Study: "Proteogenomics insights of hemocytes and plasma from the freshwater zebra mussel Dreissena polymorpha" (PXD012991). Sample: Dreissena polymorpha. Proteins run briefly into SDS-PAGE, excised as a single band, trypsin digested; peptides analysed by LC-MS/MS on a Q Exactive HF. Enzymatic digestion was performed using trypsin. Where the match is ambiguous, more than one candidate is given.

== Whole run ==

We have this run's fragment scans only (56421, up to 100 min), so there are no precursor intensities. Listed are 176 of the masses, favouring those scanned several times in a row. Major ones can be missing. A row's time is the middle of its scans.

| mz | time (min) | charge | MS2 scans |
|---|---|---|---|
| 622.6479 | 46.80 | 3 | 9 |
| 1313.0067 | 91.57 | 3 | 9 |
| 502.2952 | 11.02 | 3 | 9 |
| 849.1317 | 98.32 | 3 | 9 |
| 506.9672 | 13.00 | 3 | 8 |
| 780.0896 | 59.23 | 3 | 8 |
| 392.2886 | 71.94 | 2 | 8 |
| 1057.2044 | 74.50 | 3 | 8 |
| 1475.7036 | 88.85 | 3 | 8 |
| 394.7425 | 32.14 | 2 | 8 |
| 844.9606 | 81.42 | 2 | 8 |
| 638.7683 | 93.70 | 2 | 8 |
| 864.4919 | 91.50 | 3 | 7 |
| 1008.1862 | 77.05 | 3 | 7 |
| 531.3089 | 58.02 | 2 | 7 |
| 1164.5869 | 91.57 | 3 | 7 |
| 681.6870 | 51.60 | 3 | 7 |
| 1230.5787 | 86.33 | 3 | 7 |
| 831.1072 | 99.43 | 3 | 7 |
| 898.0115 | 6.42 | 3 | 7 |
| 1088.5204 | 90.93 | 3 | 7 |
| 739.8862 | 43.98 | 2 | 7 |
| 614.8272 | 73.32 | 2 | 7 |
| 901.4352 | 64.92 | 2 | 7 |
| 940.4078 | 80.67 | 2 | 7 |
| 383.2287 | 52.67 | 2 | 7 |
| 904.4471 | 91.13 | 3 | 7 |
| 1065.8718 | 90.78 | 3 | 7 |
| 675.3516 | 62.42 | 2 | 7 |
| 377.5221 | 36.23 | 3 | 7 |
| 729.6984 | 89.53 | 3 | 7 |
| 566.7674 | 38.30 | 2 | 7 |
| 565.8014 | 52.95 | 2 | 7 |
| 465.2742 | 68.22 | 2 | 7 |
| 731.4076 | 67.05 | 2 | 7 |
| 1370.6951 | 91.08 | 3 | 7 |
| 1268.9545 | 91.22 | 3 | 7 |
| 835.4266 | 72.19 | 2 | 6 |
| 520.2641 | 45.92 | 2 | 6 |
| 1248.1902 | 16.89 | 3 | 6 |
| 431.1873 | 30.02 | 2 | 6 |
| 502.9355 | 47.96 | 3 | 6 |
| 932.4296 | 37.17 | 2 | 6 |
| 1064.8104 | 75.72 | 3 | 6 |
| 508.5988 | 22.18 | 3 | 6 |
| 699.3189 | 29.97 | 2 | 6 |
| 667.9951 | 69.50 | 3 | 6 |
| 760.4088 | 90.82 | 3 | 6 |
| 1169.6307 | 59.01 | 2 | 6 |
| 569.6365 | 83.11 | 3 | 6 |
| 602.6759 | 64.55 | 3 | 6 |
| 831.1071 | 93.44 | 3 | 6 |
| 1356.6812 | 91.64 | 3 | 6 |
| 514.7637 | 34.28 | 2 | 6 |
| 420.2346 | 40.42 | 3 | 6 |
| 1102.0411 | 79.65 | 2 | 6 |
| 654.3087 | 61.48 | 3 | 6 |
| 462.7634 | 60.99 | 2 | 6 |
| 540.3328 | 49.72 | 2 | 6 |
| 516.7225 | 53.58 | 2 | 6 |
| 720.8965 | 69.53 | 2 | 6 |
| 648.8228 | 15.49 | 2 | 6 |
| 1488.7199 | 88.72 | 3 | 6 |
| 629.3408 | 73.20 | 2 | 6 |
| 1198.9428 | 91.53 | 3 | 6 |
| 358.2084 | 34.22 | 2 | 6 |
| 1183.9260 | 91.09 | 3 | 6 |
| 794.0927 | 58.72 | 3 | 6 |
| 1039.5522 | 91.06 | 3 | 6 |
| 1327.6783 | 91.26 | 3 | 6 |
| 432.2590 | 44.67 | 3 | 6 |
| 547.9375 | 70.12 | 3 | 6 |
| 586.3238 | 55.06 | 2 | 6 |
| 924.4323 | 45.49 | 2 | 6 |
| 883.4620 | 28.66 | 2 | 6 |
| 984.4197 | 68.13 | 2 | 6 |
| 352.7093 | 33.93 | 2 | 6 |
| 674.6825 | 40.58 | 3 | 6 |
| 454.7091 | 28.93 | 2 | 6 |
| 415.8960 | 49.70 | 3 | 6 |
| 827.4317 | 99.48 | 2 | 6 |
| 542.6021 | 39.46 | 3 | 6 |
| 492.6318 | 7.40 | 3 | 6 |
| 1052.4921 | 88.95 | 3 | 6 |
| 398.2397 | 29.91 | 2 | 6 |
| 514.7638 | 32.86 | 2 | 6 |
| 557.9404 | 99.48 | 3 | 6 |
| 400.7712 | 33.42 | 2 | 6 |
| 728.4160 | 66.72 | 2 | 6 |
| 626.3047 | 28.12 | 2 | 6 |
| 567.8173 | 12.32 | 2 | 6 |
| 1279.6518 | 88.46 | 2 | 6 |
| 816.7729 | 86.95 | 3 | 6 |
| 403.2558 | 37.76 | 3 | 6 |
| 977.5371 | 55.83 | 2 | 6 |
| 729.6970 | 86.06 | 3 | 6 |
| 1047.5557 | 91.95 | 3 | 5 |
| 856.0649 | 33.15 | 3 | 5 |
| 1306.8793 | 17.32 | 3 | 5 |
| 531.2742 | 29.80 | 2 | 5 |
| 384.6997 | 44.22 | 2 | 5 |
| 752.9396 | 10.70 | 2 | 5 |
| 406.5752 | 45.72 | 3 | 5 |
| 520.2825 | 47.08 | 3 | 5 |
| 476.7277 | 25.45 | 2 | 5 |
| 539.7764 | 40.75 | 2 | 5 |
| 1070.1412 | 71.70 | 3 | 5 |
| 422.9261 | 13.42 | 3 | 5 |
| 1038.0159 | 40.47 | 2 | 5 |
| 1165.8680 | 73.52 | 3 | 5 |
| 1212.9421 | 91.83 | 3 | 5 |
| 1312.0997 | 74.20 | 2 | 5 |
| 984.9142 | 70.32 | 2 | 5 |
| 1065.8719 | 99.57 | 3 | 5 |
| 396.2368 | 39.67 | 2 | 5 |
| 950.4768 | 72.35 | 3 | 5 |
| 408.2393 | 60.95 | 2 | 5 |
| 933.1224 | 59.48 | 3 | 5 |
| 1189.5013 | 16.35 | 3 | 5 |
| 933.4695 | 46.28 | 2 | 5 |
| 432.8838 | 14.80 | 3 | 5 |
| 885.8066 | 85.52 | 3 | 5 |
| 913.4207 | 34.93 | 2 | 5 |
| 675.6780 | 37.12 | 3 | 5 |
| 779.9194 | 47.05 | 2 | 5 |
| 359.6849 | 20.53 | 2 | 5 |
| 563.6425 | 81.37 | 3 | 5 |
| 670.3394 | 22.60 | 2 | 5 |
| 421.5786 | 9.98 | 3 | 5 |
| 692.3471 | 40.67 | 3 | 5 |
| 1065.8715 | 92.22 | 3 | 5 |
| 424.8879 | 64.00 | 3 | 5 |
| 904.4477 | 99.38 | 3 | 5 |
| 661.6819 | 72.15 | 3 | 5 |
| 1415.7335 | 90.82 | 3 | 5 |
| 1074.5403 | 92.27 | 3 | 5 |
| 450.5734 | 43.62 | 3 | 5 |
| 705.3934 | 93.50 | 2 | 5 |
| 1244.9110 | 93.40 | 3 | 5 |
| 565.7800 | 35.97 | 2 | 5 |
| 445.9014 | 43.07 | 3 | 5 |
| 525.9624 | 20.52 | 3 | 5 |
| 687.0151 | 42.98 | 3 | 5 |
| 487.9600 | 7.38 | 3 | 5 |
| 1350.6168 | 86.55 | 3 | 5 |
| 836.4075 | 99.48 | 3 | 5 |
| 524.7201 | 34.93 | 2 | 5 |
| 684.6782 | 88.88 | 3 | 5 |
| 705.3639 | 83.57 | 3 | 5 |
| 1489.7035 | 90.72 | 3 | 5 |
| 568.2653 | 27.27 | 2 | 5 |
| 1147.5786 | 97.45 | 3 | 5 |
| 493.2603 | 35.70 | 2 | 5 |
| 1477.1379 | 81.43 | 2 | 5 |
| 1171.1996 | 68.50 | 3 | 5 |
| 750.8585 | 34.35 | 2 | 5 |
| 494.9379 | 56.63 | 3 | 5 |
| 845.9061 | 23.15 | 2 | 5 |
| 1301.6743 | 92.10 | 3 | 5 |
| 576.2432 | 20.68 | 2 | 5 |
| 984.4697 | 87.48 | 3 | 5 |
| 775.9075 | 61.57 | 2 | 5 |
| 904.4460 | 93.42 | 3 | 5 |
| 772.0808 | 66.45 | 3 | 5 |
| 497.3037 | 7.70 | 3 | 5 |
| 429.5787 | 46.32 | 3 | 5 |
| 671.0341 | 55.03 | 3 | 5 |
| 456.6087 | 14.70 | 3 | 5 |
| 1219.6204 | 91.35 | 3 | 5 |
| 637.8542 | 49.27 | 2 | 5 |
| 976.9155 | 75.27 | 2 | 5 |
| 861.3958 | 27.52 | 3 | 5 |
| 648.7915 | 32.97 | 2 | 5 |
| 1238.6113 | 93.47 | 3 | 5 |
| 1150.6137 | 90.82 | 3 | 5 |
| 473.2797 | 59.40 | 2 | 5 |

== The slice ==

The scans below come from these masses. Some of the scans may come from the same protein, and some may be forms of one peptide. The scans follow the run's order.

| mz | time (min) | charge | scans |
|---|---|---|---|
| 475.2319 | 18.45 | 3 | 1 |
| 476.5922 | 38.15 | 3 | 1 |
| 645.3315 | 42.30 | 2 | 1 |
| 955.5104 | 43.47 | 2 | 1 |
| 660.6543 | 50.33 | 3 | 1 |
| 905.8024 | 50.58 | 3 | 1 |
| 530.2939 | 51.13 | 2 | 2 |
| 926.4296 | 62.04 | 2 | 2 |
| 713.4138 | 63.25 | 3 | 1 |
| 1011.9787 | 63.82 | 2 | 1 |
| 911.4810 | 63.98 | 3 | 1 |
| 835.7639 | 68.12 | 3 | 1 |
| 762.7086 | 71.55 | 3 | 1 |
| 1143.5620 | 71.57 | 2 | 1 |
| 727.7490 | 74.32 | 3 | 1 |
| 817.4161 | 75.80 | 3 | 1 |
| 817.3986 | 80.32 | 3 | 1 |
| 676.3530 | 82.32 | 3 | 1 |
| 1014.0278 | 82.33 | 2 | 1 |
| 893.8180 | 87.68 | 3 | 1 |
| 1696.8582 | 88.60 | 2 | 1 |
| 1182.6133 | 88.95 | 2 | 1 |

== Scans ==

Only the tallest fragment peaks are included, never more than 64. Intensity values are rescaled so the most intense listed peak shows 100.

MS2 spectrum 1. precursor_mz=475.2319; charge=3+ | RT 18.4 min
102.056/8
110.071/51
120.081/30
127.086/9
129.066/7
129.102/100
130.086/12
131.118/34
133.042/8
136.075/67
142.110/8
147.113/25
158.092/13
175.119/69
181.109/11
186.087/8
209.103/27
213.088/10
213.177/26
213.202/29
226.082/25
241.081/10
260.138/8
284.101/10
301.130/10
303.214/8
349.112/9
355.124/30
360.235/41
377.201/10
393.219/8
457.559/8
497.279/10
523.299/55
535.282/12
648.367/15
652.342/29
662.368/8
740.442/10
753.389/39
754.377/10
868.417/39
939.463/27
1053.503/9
Potential peptides:
1. IQENADTEYGKR	99%
Assigned peaks:
175.119	y1
136.075	immonium Y
523.299	y4
360.235	y3
753.389	y6
868.417	y7
652.342	y5
158.092	y1-NH3
377.201	y6^2+
1053.503	y9
303.214	y2
186.087	int. NA
102.056	immonium E

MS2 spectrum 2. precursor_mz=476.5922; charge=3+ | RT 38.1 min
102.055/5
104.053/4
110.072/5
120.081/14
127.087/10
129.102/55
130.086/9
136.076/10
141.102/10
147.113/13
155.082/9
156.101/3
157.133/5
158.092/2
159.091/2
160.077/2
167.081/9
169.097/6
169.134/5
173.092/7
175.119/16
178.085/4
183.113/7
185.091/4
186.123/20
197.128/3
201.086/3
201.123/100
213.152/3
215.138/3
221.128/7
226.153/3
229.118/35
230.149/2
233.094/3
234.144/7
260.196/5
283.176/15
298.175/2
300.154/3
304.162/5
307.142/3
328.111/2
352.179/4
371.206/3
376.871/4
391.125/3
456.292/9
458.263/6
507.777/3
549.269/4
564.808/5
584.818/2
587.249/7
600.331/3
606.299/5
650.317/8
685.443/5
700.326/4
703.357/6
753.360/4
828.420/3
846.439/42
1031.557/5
Potential peptides:
1. DLAPGKPVTC[Carbamidomethyl]EIK	99%
Assigned peaks:
201.123	a2
129.102	y1-H2O
846.439	y7
229.118	b2
186.123	int. GK
283.176	int. PGK
147.113	y1
127.087	int. PG-CO
141.102	int. AP-CO
155.082	int. PG
130.086	y1-NH3
650.317	y5
587.249	int. PVTC[Carbamidomethyl]E
169.097	int. AP
102.055	immonium E
564.808	y10^2+
260.196	y2
169.134	int. PV-CO
1031.557	y9
549.269	y4
376.871	y10^3+
600.331	y11^2+
197.128	int. PV
391.125	int. TC[Carbamidomethyl]E
300.154	b3
226.153	int. KP
298.175	int. PVT

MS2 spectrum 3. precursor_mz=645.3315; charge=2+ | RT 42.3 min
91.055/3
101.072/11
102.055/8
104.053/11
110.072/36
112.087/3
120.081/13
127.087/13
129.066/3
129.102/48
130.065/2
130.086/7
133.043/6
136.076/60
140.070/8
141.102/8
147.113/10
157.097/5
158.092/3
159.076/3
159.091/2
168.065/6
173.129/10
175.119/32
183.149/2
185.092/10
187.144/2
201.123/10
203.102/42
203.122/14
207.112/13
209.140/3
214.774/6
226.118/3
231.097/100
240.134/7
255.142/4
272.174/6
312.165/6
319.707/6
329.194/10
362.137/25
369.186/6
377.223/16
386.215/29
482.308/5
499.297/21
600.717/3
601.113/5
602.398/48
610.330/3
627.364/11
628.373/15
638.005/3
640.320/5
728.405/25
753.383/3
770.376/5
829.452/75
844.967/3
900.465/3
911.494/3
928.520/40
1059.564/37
Potential peptides:
1. TEMVTTQLGPGR	99%
Assigned peaks:
231.097	b2
829.452	y8
203.102	a2
928.520	y9
1059.564	y10
175.119	y1
386.215	y4
362.137	b3
728.405	y7
499.297	y5
627.364	y6
104.053	immonium M
101.072	immonium Q
329.194	y3
201.123	int. VT
173.129	int. VT-CO
102.055	immonium E
369.186	y4-NH3
312.165	y3-NH3
112.087	immonium R-NH3
610.330	y6-NH3
911.494	y9-NH3
158.092	y1-NH3

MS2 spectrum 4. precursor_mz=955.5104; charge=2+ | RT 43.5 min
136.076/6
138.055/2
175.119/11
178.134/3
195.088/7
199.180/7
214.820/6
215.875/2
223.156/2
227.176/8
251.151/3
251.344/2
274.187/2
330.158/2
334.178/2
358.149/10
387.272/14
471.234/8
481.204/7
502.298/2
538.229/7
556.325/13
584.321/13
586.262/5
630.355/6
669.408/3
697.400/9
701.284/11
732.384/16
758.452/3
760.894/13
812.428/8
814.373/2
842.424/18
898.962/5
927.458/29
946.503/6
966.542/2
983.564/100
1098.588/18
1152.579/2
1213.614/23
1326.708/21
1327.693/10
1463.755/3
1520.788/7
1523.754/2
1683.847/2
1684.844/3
Potential peptides:
1. ILYGHLDDPQKQDIVR	99%
Assigned peaks:
983.564	y8
927.458	b8
1213.614	y10
1326.708	y11
1098.588	y9
842.424	y14^2+
732.384	y12^2+
387.272	y3
584.321	b5
556.325	a5
760.894	y13^2+
175.119	y1
358.149	int. YGH
697.400	b6
812.428	b7
471.234	int. LYGH
227.176	b2
1520.788	y13
481.204	int. HLDD
199.180	a2
195.088	int. GH
946.503	p-H2O^2+
630.355	y5
136.076	immonium Y
898.962	y15^2+
1463.755	y12
669.408	a6
251.151	int. HL
758.452	y6
1684.844	y14 iso1
1683.847	y14
274.187	y2
502.298	y4
1152.579	b10
966.542	y8-NH3
1523.754	b13
223.156	int. HL-CO
334.178	int. LYG

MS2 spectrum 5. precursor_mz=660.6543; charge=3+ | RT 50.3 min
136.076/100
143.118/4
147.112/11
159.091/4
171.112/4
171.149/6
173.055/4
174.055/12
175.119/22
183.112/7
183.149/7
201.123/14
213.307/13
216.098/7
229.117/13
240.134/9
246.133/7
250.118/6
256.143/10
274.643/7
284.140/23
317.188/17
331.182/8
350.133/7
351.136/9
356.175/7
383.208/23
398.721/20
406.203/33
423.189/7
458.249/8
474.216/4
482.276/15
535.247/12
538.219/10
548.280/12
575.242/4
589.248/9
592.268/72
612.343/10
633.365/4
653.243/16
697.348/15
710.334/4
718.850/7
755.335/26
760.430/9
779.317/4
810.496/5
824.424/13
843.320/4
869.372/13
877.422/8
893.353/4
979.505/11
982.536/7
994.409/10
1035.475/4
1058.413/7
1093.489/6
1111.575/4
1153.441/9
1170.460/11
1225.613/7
Potential peptides:
1. KTPWVVVGDENYGEGSSR	99%
Assigned peaks:
136.076	immonium Y
592.268	y6
406.203	y4
755.335	y7
284.140	int. PW
383.208	int. PWV
175.119	y1
482.276	int. PWVV
869.372	y8
535.247	y5
1170.460	y11
612.343	b5
256.143	int. PW-CO
1153.441	y11-NH3
350.133	int. YGE
1225.613	b11
982.536	b9
810.496	b7
1111.575	b10
159.091	immonium W
173.055	int. GD
575.242	y6-NH3

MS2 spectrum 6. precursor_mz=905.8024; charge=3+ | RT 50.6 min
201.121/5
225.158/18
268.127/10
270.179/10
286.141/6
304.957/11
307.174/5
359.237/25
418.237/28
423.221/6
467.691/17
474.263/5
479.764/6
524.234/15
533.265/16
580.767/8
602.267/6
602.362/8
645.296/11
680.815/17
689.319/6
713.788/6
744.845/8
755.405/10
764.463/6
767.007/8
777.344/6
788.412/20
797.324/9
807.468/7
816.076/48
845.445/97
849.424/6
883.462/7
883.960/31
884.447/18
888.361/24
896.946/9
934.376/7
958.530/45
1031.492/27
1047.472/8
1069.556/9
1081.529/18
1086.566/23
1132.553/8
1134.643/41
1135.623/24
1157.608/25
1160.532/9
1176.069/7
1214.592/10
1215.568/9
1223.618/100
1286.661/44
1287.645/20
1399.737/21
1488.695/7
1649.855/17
Potential peptides:
1. VAVPSTVHC[Carbamidomethyl]DHLIEAQLGGEKDLAR	90%
Assigned peaks:
1223.618	y22^2+
845.445	y8
958.530	y9
1286.661	y12
1031.492	y18^2+
359.237	y3
1157.608	y11
1086.566	y10
1399.737	y13
788.412	y7
1649.855	y15
270.179	b3
1214.592	y22-H2O^2+
1069.556	y10-NH3
602.362	y5
479.764	y9^2+
423.221	y8^2+
602.267	b11^2+
201.121	int. TV
474.263	y4

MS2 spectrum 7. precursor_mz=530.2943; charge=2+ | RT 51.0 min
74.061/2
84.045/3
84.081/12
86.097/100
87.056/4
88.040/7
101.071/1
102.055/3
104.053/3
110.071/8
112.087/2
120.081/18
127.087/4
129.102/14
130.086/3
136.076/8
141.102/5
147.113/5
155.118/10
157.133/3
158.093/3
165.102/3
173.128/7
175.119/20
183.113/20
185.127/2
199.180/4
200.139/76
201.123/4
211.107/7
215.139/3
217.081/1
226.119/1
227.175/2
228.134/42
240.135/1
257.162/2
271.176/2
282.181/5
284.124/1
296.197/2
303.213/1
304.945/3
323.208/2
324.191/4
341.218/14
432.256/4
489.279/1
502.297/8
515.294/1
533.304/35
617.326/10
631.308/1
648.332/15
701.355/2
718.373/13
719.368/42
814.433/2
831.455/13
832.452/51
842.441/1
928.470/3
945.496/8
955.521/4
Potential peptides:
1. NLLSADK[Carbamyl]GAK	35%
Assigned peaks:
86.097	immonium L/I
200.139	a2
832.452	y8
228.134	b2
719.368	y7
341.218	b3
129.102	y1-H2O
84.081	immonium K-NH3
88.040	immonium D
211.107	b2-NH3
147.113	y1
201.123	y2-NH3
324.191	b3-NH3
87.056	a1
199.180	int. LL-CO
130.086	y1-NH3
701.355	y7-H2O
323.208	b3-H2O
257.162	y3-H2O
227.175	int. LL
842.441	b8

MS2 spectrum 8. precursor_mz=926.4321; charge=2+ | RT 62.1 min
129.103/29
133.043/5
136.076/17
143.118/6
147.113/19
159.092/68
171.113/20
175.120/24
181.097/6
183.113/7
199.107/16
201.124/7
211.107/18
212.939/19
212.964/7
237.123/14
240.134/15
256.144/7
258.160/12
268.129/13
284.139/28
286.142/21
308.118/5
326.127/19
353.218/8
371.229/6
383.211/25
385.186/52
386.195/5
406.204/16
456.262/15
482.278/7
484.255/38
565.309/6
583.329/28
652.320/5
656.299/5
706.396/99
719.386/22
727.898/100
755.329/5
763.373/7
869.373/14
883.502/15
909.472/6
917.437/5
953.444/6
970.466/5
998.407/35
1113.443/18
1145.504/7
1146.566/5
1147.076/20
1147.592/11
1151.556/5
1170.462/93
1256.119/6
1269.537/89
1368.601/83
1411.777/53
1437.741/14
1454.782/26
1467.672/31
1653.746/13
Compared with scan 5, this peptide measures about 128.09 Da lighter. Recurring here: scan 5's y1, y4, y7, y8 and y11. Moved by the same mass: that scan's b5 to 484.255 (b4 here).
Potential peptides:
1. TPWVVVGDENYGEGSSR	99%
Assigned peaks:
1170.462	y11
1269.537	y12
1368.601	y13
159.092	immonium W
385.186	b3
484.255	b4
998.407	y9
1467.672	y14
284.139	int. PW
583.329	b5
175.120	y1
171.113	a2
1113.443	y10
136.076	immonium Y
199.107	b2
406.204	y4
456.262	a4
869.373	y8
1653.746	y15
482.278	int. PWVV
256.144	int. PW-CO
181.097	b2-H2O
565.309	b5-H2O
755.329	y7

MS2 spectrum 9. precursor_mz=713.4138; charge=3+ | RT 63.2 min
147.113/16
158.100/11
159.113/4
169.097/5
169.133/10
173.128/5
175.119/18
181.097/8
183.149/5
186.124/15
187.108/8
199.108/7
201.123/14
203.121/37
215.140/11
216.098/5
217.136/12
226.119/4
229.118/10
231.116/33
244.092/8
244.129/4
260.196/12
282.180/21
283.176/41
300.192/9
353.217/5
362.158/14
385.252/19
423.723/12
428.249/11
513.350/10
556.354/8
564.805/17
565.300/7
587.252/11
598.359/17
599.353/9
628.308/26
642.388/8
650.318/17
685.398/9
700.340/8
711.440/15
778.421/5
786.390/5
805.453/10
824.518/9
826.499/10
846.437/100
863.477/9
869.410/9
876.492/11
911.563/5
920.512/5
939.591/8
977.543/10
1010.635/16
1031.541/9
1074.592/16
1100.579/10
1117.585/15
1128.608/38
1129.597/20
Against scan 2, the neutral mass is about 710.46 Da heavier. Recurring here: that scan's y1, y2, y5, y7 and y10^2+. Moved by the same mass: scan 2's b2 to 939.591 (b9 here), b3 to 1010.635 (b10 here).
Potential peptides:
1. VSLLGLKDLAPGKPVTC[Carbamidomethyl]EIK	99%
Assigned peaks:
846.437	y7
283.176	int. PGK
1128.608	y10
282.180	b3-H2O
564.805	y10^2+
650.318	y5
1010.635	b10
147.113	y1
260.196	y2
423.723	y7^2+
587.252	int. PVTC[Carbamidomethyl]E
428.249	int. KDLA
826.499	b8
863.477	y16^2+
300.192	b3
187.108	b2
939.591	b9
169.097	b2-H2O
778.421	y14^2+
226.119	int. APG
159.113	a2

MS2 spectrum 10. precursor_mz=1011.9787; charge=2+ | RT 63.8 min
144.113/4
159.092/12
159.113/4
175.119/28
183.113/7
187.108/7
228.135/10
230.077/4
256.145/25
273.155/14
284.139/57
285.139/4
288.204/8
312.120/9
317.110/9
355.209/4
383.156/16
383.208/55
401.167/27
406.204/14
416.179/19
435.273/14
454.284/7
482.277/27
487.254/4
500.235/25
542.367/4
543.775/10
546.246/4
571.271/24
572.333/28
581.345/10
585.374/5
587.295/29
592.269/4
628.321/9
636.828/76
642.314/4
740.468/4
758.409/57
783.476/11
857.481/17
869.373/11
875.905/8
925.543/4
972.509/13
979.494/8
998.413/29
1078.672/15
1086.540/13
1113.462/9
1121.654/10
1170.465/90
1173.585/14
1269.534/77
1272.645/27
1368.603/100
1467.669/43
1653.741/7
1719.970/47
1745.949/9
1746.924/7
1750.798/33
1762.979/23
Compared with scan 5, the neutral mass is about 43.00 Da heavier. Recurring here: scan 5's y1, y4, y6, y8 and y11.
Potential peptides:
1. K[Carbamyl]TPWVVVGDENYGEGSSR	90%
Assigned peaks:
1368.603	y13
1170.465	y11
1269.534	y12
383.208	int. PWV
1467.669	y14
1750.798	y16
998.413	y9
175.119	y1
401.167	int. VGDE
482.277	int. PWVV
406.204	y4
273.155	b2
159.092	immonium W
869.373	y8
581.345	int. PWVVV
875.905	y16^2+
1653.741	y15
592.269	y6
144.113	a1

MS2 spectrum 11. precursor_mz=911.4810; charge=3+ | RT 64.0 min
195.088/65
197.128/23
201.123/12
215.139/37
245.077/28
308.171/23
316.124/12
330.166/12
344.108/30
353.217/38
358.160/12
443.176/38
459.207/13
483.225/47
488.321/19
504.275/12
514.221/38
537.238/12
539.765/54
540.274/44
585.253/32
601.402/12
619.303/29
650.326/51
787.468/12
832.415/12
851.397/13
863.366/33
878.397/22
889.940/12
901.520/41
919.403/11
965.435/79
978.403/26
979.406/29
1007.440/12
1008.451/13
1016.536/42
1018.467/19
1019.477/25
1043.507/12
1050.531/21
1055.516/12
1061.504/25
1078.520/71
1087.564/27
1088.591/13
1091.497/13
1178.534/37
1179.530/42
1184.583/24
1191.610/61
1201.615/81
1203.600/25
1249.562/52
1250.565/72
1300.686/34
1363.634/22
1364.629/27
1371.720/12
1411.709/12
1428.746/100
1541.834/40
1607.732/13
Potential peptides:
1. GHLDNISNNLLIGAVNADNGEINKVK	99%
Assigned peaks:
1428.746	y14
1201.615	y11
965.435	b9
1078.520	b10
195.088	b2
1191.610	b11
539.765	b10^2+
650.326	b6
483.225	b9^2+
1016.536	y9
901.520	y8
1541.834	y15
1300.686	y12
1087.564	y10
1061.504	b10-NH3
1184.583	y11-NH3
308.171	b3
1050.531	a10
488.321	y4
851.397	b8
1411.709	y14-NH3
201.123	int. IS
1371.720	y13
316.124	int. SNN
537.238	b5
787.468	y7
601.402	y5

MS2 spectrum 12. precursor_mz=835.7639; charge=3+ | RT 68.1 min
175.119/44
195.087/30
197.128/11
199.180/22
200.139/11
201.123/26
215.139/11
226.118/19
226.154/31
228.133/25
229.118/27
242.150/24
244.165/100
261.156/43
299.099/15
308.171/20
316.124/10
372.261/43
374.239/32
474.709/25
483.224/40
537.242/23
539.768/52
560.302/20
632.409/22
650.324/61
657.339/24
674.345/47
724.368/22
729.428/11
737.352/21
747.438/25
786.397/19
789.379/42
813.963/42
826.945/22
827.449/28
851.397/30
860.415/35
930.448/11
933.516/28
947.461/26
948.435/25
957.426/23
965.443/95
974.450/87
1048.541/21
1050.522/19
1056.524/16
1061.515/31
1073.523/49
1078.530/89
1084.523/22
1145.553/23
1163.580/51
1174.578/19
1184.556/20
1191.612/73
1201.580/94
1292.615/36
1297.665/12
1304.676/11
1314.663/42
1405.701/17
Relative to scan 11, the neutral mass is about 227.15 Da lighter. Shared peaks include that scan's b5, b6, b8, b9, b9^2+, b10, b10^2+ and b11. Moved by the same mass: scan 11's y9 to 789.379 (y7 here), y10 to 860.415 (y8 here), y11 to 974.450 (y9 here), y12 to 1073.523 (y10 here), y14 to 1201.580 (y12 here).
Potential peptides:
1. GHLDNISNNLLIGAVNADNGEINK	99%
Assigned peaks:
965.443	b9
1201.580	y12
1078.530	b10
974.450	y9
1191.612	b11
650.324	b6
539.768	b10^2+
1073.523	y10
674.345	y6
261.156	y2
789.379	y7
1314.663	y13
483.224	b9^2+
860.415	y8
374.239	y3
195.087	b2
851.397	b8
229.118	int. LD
201.123	int. IS
474.709	b9-NH3^2+
228.133	int. NI
242.150	int. IGA
537.242	b5
957.426	y9-NH3
737.352	b7
1184.556	y12-NH3
308.171	b3
560.302	y5
1174.578	b11-NH3
200.139	int. NI-CO
316.124	int. SNN

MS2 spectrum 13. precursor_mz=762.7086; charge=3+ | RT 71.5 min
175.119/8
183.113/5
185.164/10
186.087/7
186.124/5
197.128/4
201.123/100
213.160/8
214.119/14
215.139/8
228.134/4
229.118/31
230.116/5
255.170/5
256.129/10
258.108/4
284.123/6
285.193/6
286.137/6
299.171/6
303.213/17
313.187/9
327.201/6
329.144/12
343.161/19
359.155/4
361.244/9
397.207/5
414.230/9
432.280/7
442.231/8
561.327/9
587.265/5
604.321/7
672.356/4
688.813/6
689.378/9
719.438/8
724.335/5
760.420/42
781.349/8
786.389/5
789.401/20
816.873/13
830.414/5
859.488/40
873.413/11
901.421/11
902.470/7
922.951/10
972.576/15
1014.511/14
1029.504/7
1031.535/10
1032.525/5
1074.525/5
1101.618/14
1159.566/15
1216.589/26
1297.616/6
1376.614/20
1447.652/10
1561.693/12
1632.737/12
Potential peptides:
1. DIGGVVLANAC[Carbamidomethyl]GPC[Carbamidomethyl]IGQWDRK	99%
Assigned peaks:
201.123	a2
229.118	b2
1216.589	y10
1376.614	y11
789.401	y6
343.161	b4
303.213	y2
1159.566	y9
214.119	int. GGV
816.873	y14^2+
1632.737	y14
1561.693	y13
873.413	y15^2+
1447.652	y12
185.164	int. VL-CO
922.951	y16^2+
313.187	int. GGVV
213.160	int. VL
442.231	b5
781.349	y13^2+
604.321	y4
186.087	int. AN
902.470	y7
1029.504	y19^2+
286.137	b3
327.201	int. IGGV
688.813	y11^2+
299.171	int. LAN
724.335	y12^2+
228.134	int. IGG

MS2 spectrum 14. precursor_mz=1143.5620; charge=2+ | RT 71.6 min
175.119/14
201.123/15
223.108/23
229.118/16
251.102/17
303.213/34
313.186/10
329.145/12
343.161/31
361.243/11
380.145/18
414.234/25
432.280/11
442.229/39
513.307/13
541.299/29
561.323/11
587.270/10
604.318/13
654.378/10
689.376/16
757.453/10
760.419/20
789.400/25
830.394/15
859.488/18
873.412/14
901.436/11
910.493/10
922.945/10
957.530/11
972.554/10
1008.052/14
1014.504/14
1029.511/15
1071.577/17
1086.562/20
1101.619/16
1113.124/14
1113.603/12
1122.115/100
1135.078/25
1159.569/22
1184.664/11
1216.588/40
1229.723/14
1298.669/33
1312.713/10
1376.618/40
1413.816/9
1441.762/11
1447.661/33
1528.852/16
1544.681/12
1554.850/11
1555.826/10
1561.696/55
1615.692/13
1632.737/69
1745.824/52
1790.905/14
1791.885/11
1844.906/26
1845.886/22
The same neutral mass as scan 13, at another charge and at about the same time. Recurring here: that scan's y10, y11, y12, y13, y14, y15^2+, y16^2+ and y19^2+.
Potential peptides:
1. DIGGVVLANAC[Carbamidomethyl]GPC[Carbamidomethyl]IGQWDRK	99%
Assigned peaks:
1632.737	y14
1561.696	y13
1745.824	y15
1216.588	y10
1376.618	y11
442.229	b5
303.213	y2
1447.661	y12
343.161	b4
541.299	b6
1844.906	y16
789.400	y6
414.234	a5
1159.569	y9
229.118	b2
201.123	a2
1029.511	y19^2+
873.412	y15^2+
1615.692	y14-NH3
604.318	y4
1544.681	y13-NH3
654.378	b7
922.945	y16^2+
313.186	int. GGVV
910.493	b10

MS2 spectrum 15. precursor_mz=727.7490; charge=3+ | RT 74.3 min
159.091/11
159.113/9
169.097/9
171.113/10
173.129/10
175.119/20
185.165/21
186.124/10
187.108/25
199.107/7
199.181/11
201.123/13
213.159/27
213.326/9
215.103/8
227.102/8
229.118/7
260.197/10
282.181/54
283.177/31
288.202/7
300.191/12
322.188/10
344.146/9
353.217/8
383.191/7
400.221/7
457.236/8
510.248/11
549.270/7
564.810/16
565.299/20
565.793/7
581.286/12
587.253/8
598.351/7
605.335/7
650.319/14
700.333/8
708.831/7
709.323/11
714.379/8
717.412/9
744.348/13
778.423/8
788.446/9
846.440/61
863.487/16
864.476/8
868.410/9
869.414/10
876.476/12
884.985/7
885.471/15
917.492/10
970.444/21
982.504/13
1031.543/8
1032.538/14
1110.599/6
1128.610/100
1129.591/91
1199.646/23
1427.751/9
Compared with scan 9, the neutral mass is about 43.01 Da heavier. Recurring here: scan 9's b2, b3, y2, y5, y7, y10 and y10^2+. Shifted by that mass, divided by the ion's charge: scan 9's y16^2+ to 884.985.
Potential peptides:
1. VSLLGLK[Carbamyl]DLAPGKPVTC[Carbamidomethyl]EIK	85%
Assigned peaks:
1128.610	y10
846.440	y7
282.181	b3-H2O
283.177	int. PGK
187.108	b2
1199.646	y11
564.810	y10^2+
650.319	y5
300.191	b3
876.476	y16-NH3^2+
260.197	y2
159.113	a2
1427.751	y13
169.097	b2-H2O
700.333	int. PVTC[Carbamidomethyl]EI
587.253	int. PVTC[Carbamidomethyl]E
714.379	y13^2+
549.270	y4
400.221	int. LK[Carbamyl]D
884.985	y16^2+
1110.599	y10-H2O

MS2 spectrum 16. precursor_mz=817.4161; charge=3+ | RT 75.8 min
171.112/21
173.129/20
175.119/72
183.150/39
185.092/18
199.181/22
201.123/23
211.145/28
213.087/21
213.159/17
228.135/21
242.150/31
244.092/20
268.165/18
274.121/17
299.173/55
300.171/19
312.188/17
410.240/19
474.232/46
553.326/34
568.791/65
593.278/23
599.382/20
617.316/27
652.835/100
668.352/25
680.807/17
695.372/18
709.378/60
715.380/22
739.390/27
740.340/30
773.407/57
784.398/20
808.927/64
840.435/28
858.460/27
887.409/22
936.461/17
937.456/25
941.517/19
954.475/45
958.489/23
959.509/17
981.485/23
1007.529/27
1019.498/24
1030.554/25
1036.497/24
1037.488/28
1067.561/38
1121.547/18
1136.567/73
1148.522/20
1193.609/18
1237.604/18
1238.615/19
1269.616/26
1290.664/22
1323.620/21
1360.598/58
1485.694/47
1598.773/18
Potential peptides:
1. QGLLPLTFANASDYDKIQPSDR isolated at M+1	90%
Assigned peaks:
175.119	y1
299.173	b3
474.232	y4
1019.498	y18^2+
958.489	y8
715.380	y6
1323.620	y11
1121.547	y9

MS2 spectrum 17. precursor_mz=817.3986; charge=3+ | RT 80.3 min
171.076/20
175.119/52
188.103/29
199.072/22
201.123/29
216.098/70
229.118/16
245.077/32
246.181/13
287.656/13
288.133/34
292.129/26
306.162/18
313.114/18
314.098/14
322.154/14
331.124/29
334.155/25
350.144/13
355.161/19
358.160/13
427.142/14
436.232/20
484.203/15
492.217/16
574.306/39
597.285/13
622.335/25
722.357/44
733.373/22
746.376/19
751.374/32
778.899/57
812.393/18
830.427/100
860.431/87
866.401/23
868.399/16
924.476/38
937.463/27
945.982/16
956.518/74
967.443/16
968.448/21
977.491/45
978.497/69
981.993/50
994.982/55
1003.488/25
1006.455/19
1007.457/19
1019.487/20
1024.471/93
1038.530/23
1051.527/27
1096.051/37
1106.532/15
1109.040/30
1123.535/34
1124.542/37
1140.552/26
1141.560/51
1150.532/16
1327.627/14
Potential peptides: none found
Part of the spectrum fits: EADELFAAGEYQVGTDESVFNR, charge 3, m/z 816.37; its peaks: y1 175.119, y3 436.232, y5 622.335, y6 751.374, y7 866.401, y8 967.443, y9 1024.471, y10 1123.535

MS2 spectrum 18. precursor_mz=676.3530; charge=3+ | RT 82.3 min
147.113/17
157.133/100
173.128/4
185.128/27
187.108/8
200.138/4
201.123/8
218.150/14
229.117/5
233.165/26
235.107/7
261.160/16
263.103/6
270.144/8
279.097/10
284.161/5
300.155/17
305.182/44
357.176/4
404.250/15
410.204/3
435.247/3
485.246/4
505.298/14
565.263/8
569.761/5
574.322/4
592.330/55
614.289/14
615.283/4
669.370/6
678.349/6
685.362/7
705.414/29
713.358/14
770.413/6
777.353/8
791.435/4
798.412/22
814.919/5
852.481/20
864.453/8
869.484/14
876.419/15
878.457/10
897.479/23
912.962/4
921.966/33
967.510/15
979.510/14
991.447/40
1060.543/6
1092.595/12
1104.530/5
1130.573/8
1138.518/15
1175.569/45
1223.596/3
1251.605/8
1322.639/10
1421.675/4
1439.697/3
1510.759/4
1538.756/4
Potential peptides:
1. AIDVNREVYDFLSTVSAK	99%
Assigned peaks:
157.133	a2
592.330	y6
1175.569	b10
305.182	y3
921.966	y16^2+
705.414	y7
185.128	b2
233.165	int. FL-CO
897.479	b8
798.412	b7
852.481	y8
300.155	b3
147.113	y1
261.160	int. FL
967.510	y9
404.250	y4
505.298	y5
218.150	y2
869.484	a8
1322.639	b11
279.097	int. YD
864.453	y15^2+
187.108	int. VS
1130.573	y10
201.123	y2-NH3
235.107	int. DF-CO
263.103	int. DF
770.413	a7
1060.543	b9
669.370	b6
814.919	y14^2+
229.117	int. ID
912.962	y16-H2O^2+
485.246	int. DVNR
200.138	y2-H2O
574.322	y6-H2O

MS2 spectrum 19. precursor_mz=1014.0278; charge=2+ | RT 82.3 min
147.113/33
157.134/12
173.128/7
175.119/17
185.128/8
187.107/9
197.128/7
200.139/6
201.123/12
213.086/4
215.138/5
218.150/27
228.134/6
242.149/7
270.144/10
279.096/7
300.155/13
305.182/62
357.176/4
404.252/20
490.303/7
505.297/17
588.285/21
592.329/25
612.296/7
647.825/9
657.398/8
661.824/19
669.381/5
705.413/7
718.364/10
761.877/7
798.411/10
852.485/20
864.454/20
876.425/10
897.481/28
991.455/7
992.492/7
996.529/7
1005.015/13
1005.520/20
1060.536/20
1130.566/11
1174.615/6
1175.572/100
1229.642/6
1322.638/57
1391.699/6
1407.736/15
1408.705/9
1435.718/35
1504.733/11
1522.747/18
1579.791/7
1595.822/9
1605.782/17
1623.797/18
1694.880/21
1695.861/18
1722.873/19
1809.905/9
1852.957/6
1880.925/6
Same neutral mass as scan 18, in a different charge state and at about the same time. Recurring here: that scan's y3, y4, y5, y6, y7, y8, y10 and y15^2+.
Potential peptides:
1. AIDVNREVYDFLSTVSAK	99%
Assigned peaks:
1175.572	b10
305.182	y3
1322.638	b11
1435.718	b12
147.113	y1
897.481	b8
218.150	y2
592.329	y6
1694.880	a15
588.285	b10^2+
852.485	y8
864.454	y15^2+
1060.536	b9
404.252	y4
1005.520	p-NH3^2+
1722.873	b15
661.824	b11^2+
1623.797	b14
1522.747	b13
1605.782	b14-H2O
505.297	y5
1005.015	p-H2O^2+
300.155	b3
157.134	a2
201.123	y2-NH3
1130.566	y10
1504.733	b13-H2O
718.364	b12^2+
798.411	b7
187.107	int. VS
1809.905	b16
185.128	b2
279.096	int. YD
761.877	b13^2+
705.413	y7
1229.642	y11
200.139	y2-H2O
1880.925	b17

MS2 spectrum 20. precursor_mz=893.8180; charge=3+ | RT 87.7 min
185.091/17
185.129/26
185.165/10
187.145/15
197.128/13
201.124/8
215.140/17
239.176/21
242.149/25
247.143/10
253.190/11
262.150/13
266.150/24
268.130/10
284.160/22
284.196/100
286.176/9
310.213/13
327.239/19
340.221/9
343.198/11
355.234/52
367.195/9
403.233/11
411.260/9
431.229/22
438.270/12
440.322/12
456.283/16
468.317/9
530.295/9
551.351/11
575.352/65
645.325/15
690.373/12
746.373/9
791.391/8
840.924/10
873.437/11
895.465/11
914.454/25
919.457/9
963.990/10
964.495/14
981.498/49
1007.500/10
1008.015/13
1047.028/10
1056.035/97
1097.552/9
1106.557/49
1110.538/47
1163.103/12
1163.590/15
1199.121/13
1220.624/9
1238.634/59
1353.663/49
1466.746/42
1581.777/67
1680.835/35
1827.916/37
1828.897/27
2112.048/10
Potential peptides:
1. GLLALTPSVFVDLDKESGFDSLLSR	90%
Assigned peaks:
284.196	b3
1056.035	y19^2+
1581.777	y14
575.352	y5
1238.634	y11
355.234	b4
981.498	y9
1353.663	y12
1106.557	y20^2+
1110.538	y10
1466.746	y13
1827.916	y16
1680.835	y15
185.129	int. LA
914.454	y16^2+
266.150	int. PSV-H2O
431.229	int. PSVF
284.160	int. PSV
327.239	a4
215.140	int. LT
185.091	int. PS
187.145	int. LT-CO
645.325	int. PSVFVD
964.495	y17^2+ iso1
197.128	int. LT-H2O
262.150	y2
440.322	a5
690.373	y6
1163.103	y21^2+
551.351	b6-H2O
963.990	y17^2+
840.924	y15^2+
1047.028	y19-H2O^2+
1007.500	y18^2+
247.143	int. VF
468.317	b5
1220.624	y11-H2O
286.176	int. ALT
1097.552	y20-H2O^2+
530.295	int. PSVFV
791.391	y14^2+
201.124	int. SL

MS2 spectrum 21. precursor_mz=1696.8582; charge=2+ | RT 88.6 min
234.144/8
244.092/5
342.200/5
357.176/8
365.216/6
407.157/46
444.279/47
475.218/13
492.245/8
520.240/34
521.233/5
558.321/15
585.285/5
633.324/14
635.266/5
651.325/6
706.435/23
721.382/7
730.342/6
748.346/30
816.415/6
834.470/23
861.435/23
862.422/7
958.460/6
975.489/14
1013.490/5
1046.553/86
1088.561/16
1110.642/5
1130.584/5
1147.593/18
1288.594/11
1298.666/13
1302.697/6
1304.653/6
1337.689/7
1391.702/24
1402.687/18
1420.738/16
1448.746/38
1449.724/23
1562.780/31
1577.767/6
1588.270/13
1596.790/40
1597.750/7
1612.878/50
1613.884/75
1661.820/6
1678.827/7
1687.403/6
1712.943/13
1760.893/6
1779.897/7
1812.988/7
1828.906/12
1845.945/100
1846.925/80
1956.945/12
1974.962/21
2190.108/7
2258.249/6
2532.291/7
Potential peptides:
1. YDQIIDINLDTLEPSVNGPFTPDLYNPISK isolated at M+1	99%
Assigned peaks:
1845.945	y17
1046.553	y9
444.279	y4
407.157	b3
1448.746	y13
520.240	b4
1562.780	y14
748.346	b6
1391.702	y12
834.470	y7
861.435	b7
1974.962	y18
1147.593	y10
1088.561	b9
558.321	y5
975.489	b8
633.324	b5
1828.906	y17-NH3
1956.945	y18-H2O
357.176	int. DQI
492.245	a4
234.144	y2
721.382	y6
730.342	b6-H2O
1661.820	y15
958.460	b8-NH3
1304.653	b11
1130.584	y10-NH3
342.200	int. IID
244.092	int. DQ

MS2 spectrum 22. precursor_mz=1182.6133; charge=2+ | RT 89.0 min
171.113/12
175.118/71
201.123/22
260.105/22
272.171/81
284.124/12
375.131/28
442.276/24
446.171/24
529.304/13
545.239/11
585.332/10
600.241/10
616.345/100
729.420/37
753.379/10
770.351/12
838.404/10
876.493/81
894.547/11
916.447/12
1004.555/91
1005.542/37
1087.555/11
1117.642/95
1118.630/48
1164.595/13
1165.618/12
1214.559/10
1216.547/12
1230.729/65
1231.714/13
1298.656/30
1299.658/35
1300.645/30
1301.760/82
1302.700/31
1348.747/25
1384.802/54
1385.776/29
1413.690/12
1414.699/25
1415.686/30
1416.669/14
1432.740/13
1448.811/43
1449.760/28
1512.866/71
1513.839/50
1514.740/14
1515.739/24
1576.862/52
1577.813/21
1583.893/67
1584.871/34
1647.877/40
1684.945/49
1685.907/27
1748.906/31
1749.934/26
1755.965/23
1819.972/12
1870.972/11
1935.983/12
Potential peptides:
1. VAMQDATAQM[Oxidation]ALLQFISSGLPR	90%
Assigned peaks:
616.345	y6
1117.642	y10
1004.555	y9
1301.760	y12
876.493	y8
272.171	y2
175.118	y1
1583.893	y15-CH4SO
1230.729	y11
1384.802	y13-CH4SO
1576.862	y14
1684.945	y16-CH4SO
1448.811	y13
1647.877	y15
729.420	y7
1748.906	y16
375.131	int. MQD
442.276	y4
446.171	int. AMQD
1755.965	y17-CH4SO
260.105	int. MQ
201.123	int. IS
529.304	y5
770.351	b8-H2O
1819.972	y17
171.113	b2
545.239	b5

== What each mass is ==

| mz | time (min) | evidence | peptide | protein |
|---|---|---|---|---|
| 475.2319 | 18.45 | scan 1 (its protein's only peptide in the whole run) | IQENADTEYGKR | Uncharacterized protein (A0A9D4QM87) (rests on one peptide) |
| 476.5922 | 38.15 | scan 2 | DLAPGKPVTC[Carbamidomethyl]EIK | Aconitate hydratase, mitochondrial (A0A9D4RML8) |
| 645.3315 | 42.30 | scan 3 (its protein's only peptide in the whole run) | TEMVTTQLGPGR | J domain-containing protein (A0A9D4DJU5) (rests on one peptide) |
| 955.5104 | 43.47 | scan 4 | ILYGHLDDPQKQDIVR | Aconitate hydratase, mitochondrial (A0A9D4RML8) |
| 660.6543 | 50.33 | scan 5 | KTPWVVVGDENYGEGSSR | Aconitate hydratase, mitochondrial (A0A9D4RML8) |
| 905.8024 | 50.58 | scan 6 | VAVPSTVHC[Carbamidomethyl]DHLIEAQLGGEKDLAR | Aconitate hydratase, mitochondrial (A0A9D4RML8) |
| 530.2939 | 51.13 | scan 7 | NLLSADK[Carbamyl]GAK (only a guess) | Aconitate hydratase, mitochondrial (A0A9D4RML8), if the peptide is right |
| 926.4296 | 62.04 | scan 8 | TPWVVVGDENYGEGSSR | Aconitate hydratase, mitochondrial (A0A9D4RML8) |
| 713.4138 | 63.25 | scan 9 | VSLLGLKDLAPGKPVTC[Carbamidomethyl]EIK | Aconitate hydratase, mitochondrial (A0A9D4RML8) |
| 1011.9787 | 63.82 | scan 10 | K[Carbamyl]TPWVVVGDENYGEGSSR | Aconitate hydratase, mitochondrial (A0A9D4RML8) |
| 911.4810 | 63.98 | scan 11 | GHLDNISNNLLIGAVNADNGEINKVK | Aconitate hydratase, mitochondrial (A0A9D4RML8) |
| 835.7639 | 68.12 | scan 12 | GHLDNISNNLLIGAVNADNGEINK | Aconitate hydratase, mitochondrial (A0A9D4RML8) |
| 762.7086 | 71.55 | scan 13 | DIGGVVLANAC[Carbamidomethyl]GPC[Carbamidomethyl]IGQWDRK | Aconitate hydratase, mitochondrial (A0A9D4RML8) |
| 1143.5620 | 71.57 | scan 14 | DIGGVVLANAC[Carbamidomethyl]GPC[Carbamidomethyl]IGQWDRK | Aconitate hydratase, mitochondrial (A0A9D4RML8) |
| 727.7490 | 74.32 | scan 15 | VSLLGLK[Carbamyl]DLAPGKPVTC[Carbamidomethyl]EIK | Aconitate hydratase, mitochondrial (A0A9D4RML8) |
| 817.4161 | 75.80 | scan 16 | QGLLPLTFANASDYDKIQPSDR isolated at M+1 | Aconitate hydratase, mitochondrial (A0A9D4RML8) |
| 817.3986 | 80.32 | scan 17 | unknown | - |
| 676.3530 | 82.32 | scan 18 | AIDVNREVYDFLSTVSAK | Aconitate hydratase, mitochondrial (A0A9D4RML8) |
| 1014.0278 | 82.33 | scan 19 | AIDVNREVYDFLSTVSAK | Aconitate hydratase, mitochondrial (A0A9D4RML8) |
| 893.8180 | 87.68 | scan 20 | GLLALTPSVFVDLDKESGFDSLLSR | STING ligand-binding domain-containing protein (A0A9D4FTH1) |
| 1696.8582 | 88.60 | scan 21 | YDQIIDINLDTLEPSVNGPFTPDLYNPISK isolated at M+1 | Aconitate hydratase, mitochondrial (A0A9D4RML8) |
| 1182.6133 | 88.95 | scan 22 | VAMQDATAQM[Oxidation]ALLQFISSGLPR | Aconitate hydratase, mitochondrial (A0A9D4RML8) |

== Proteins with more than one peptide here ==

- Scans 2, 4, 5, 6, 8, 9, 10, 11, 12, 13, 14, 15, 16, 18, 19, 21 and 22: 13 peptides of Aconitate hydratase, mitochondrial (DPMN_035060, A0A9D4RML8). These scans cover residues 96-111, 123-187, 361-390, 465-485, 635-660, 681-698 and 729-770 of its 808 residues. Scan 7 may belong here too.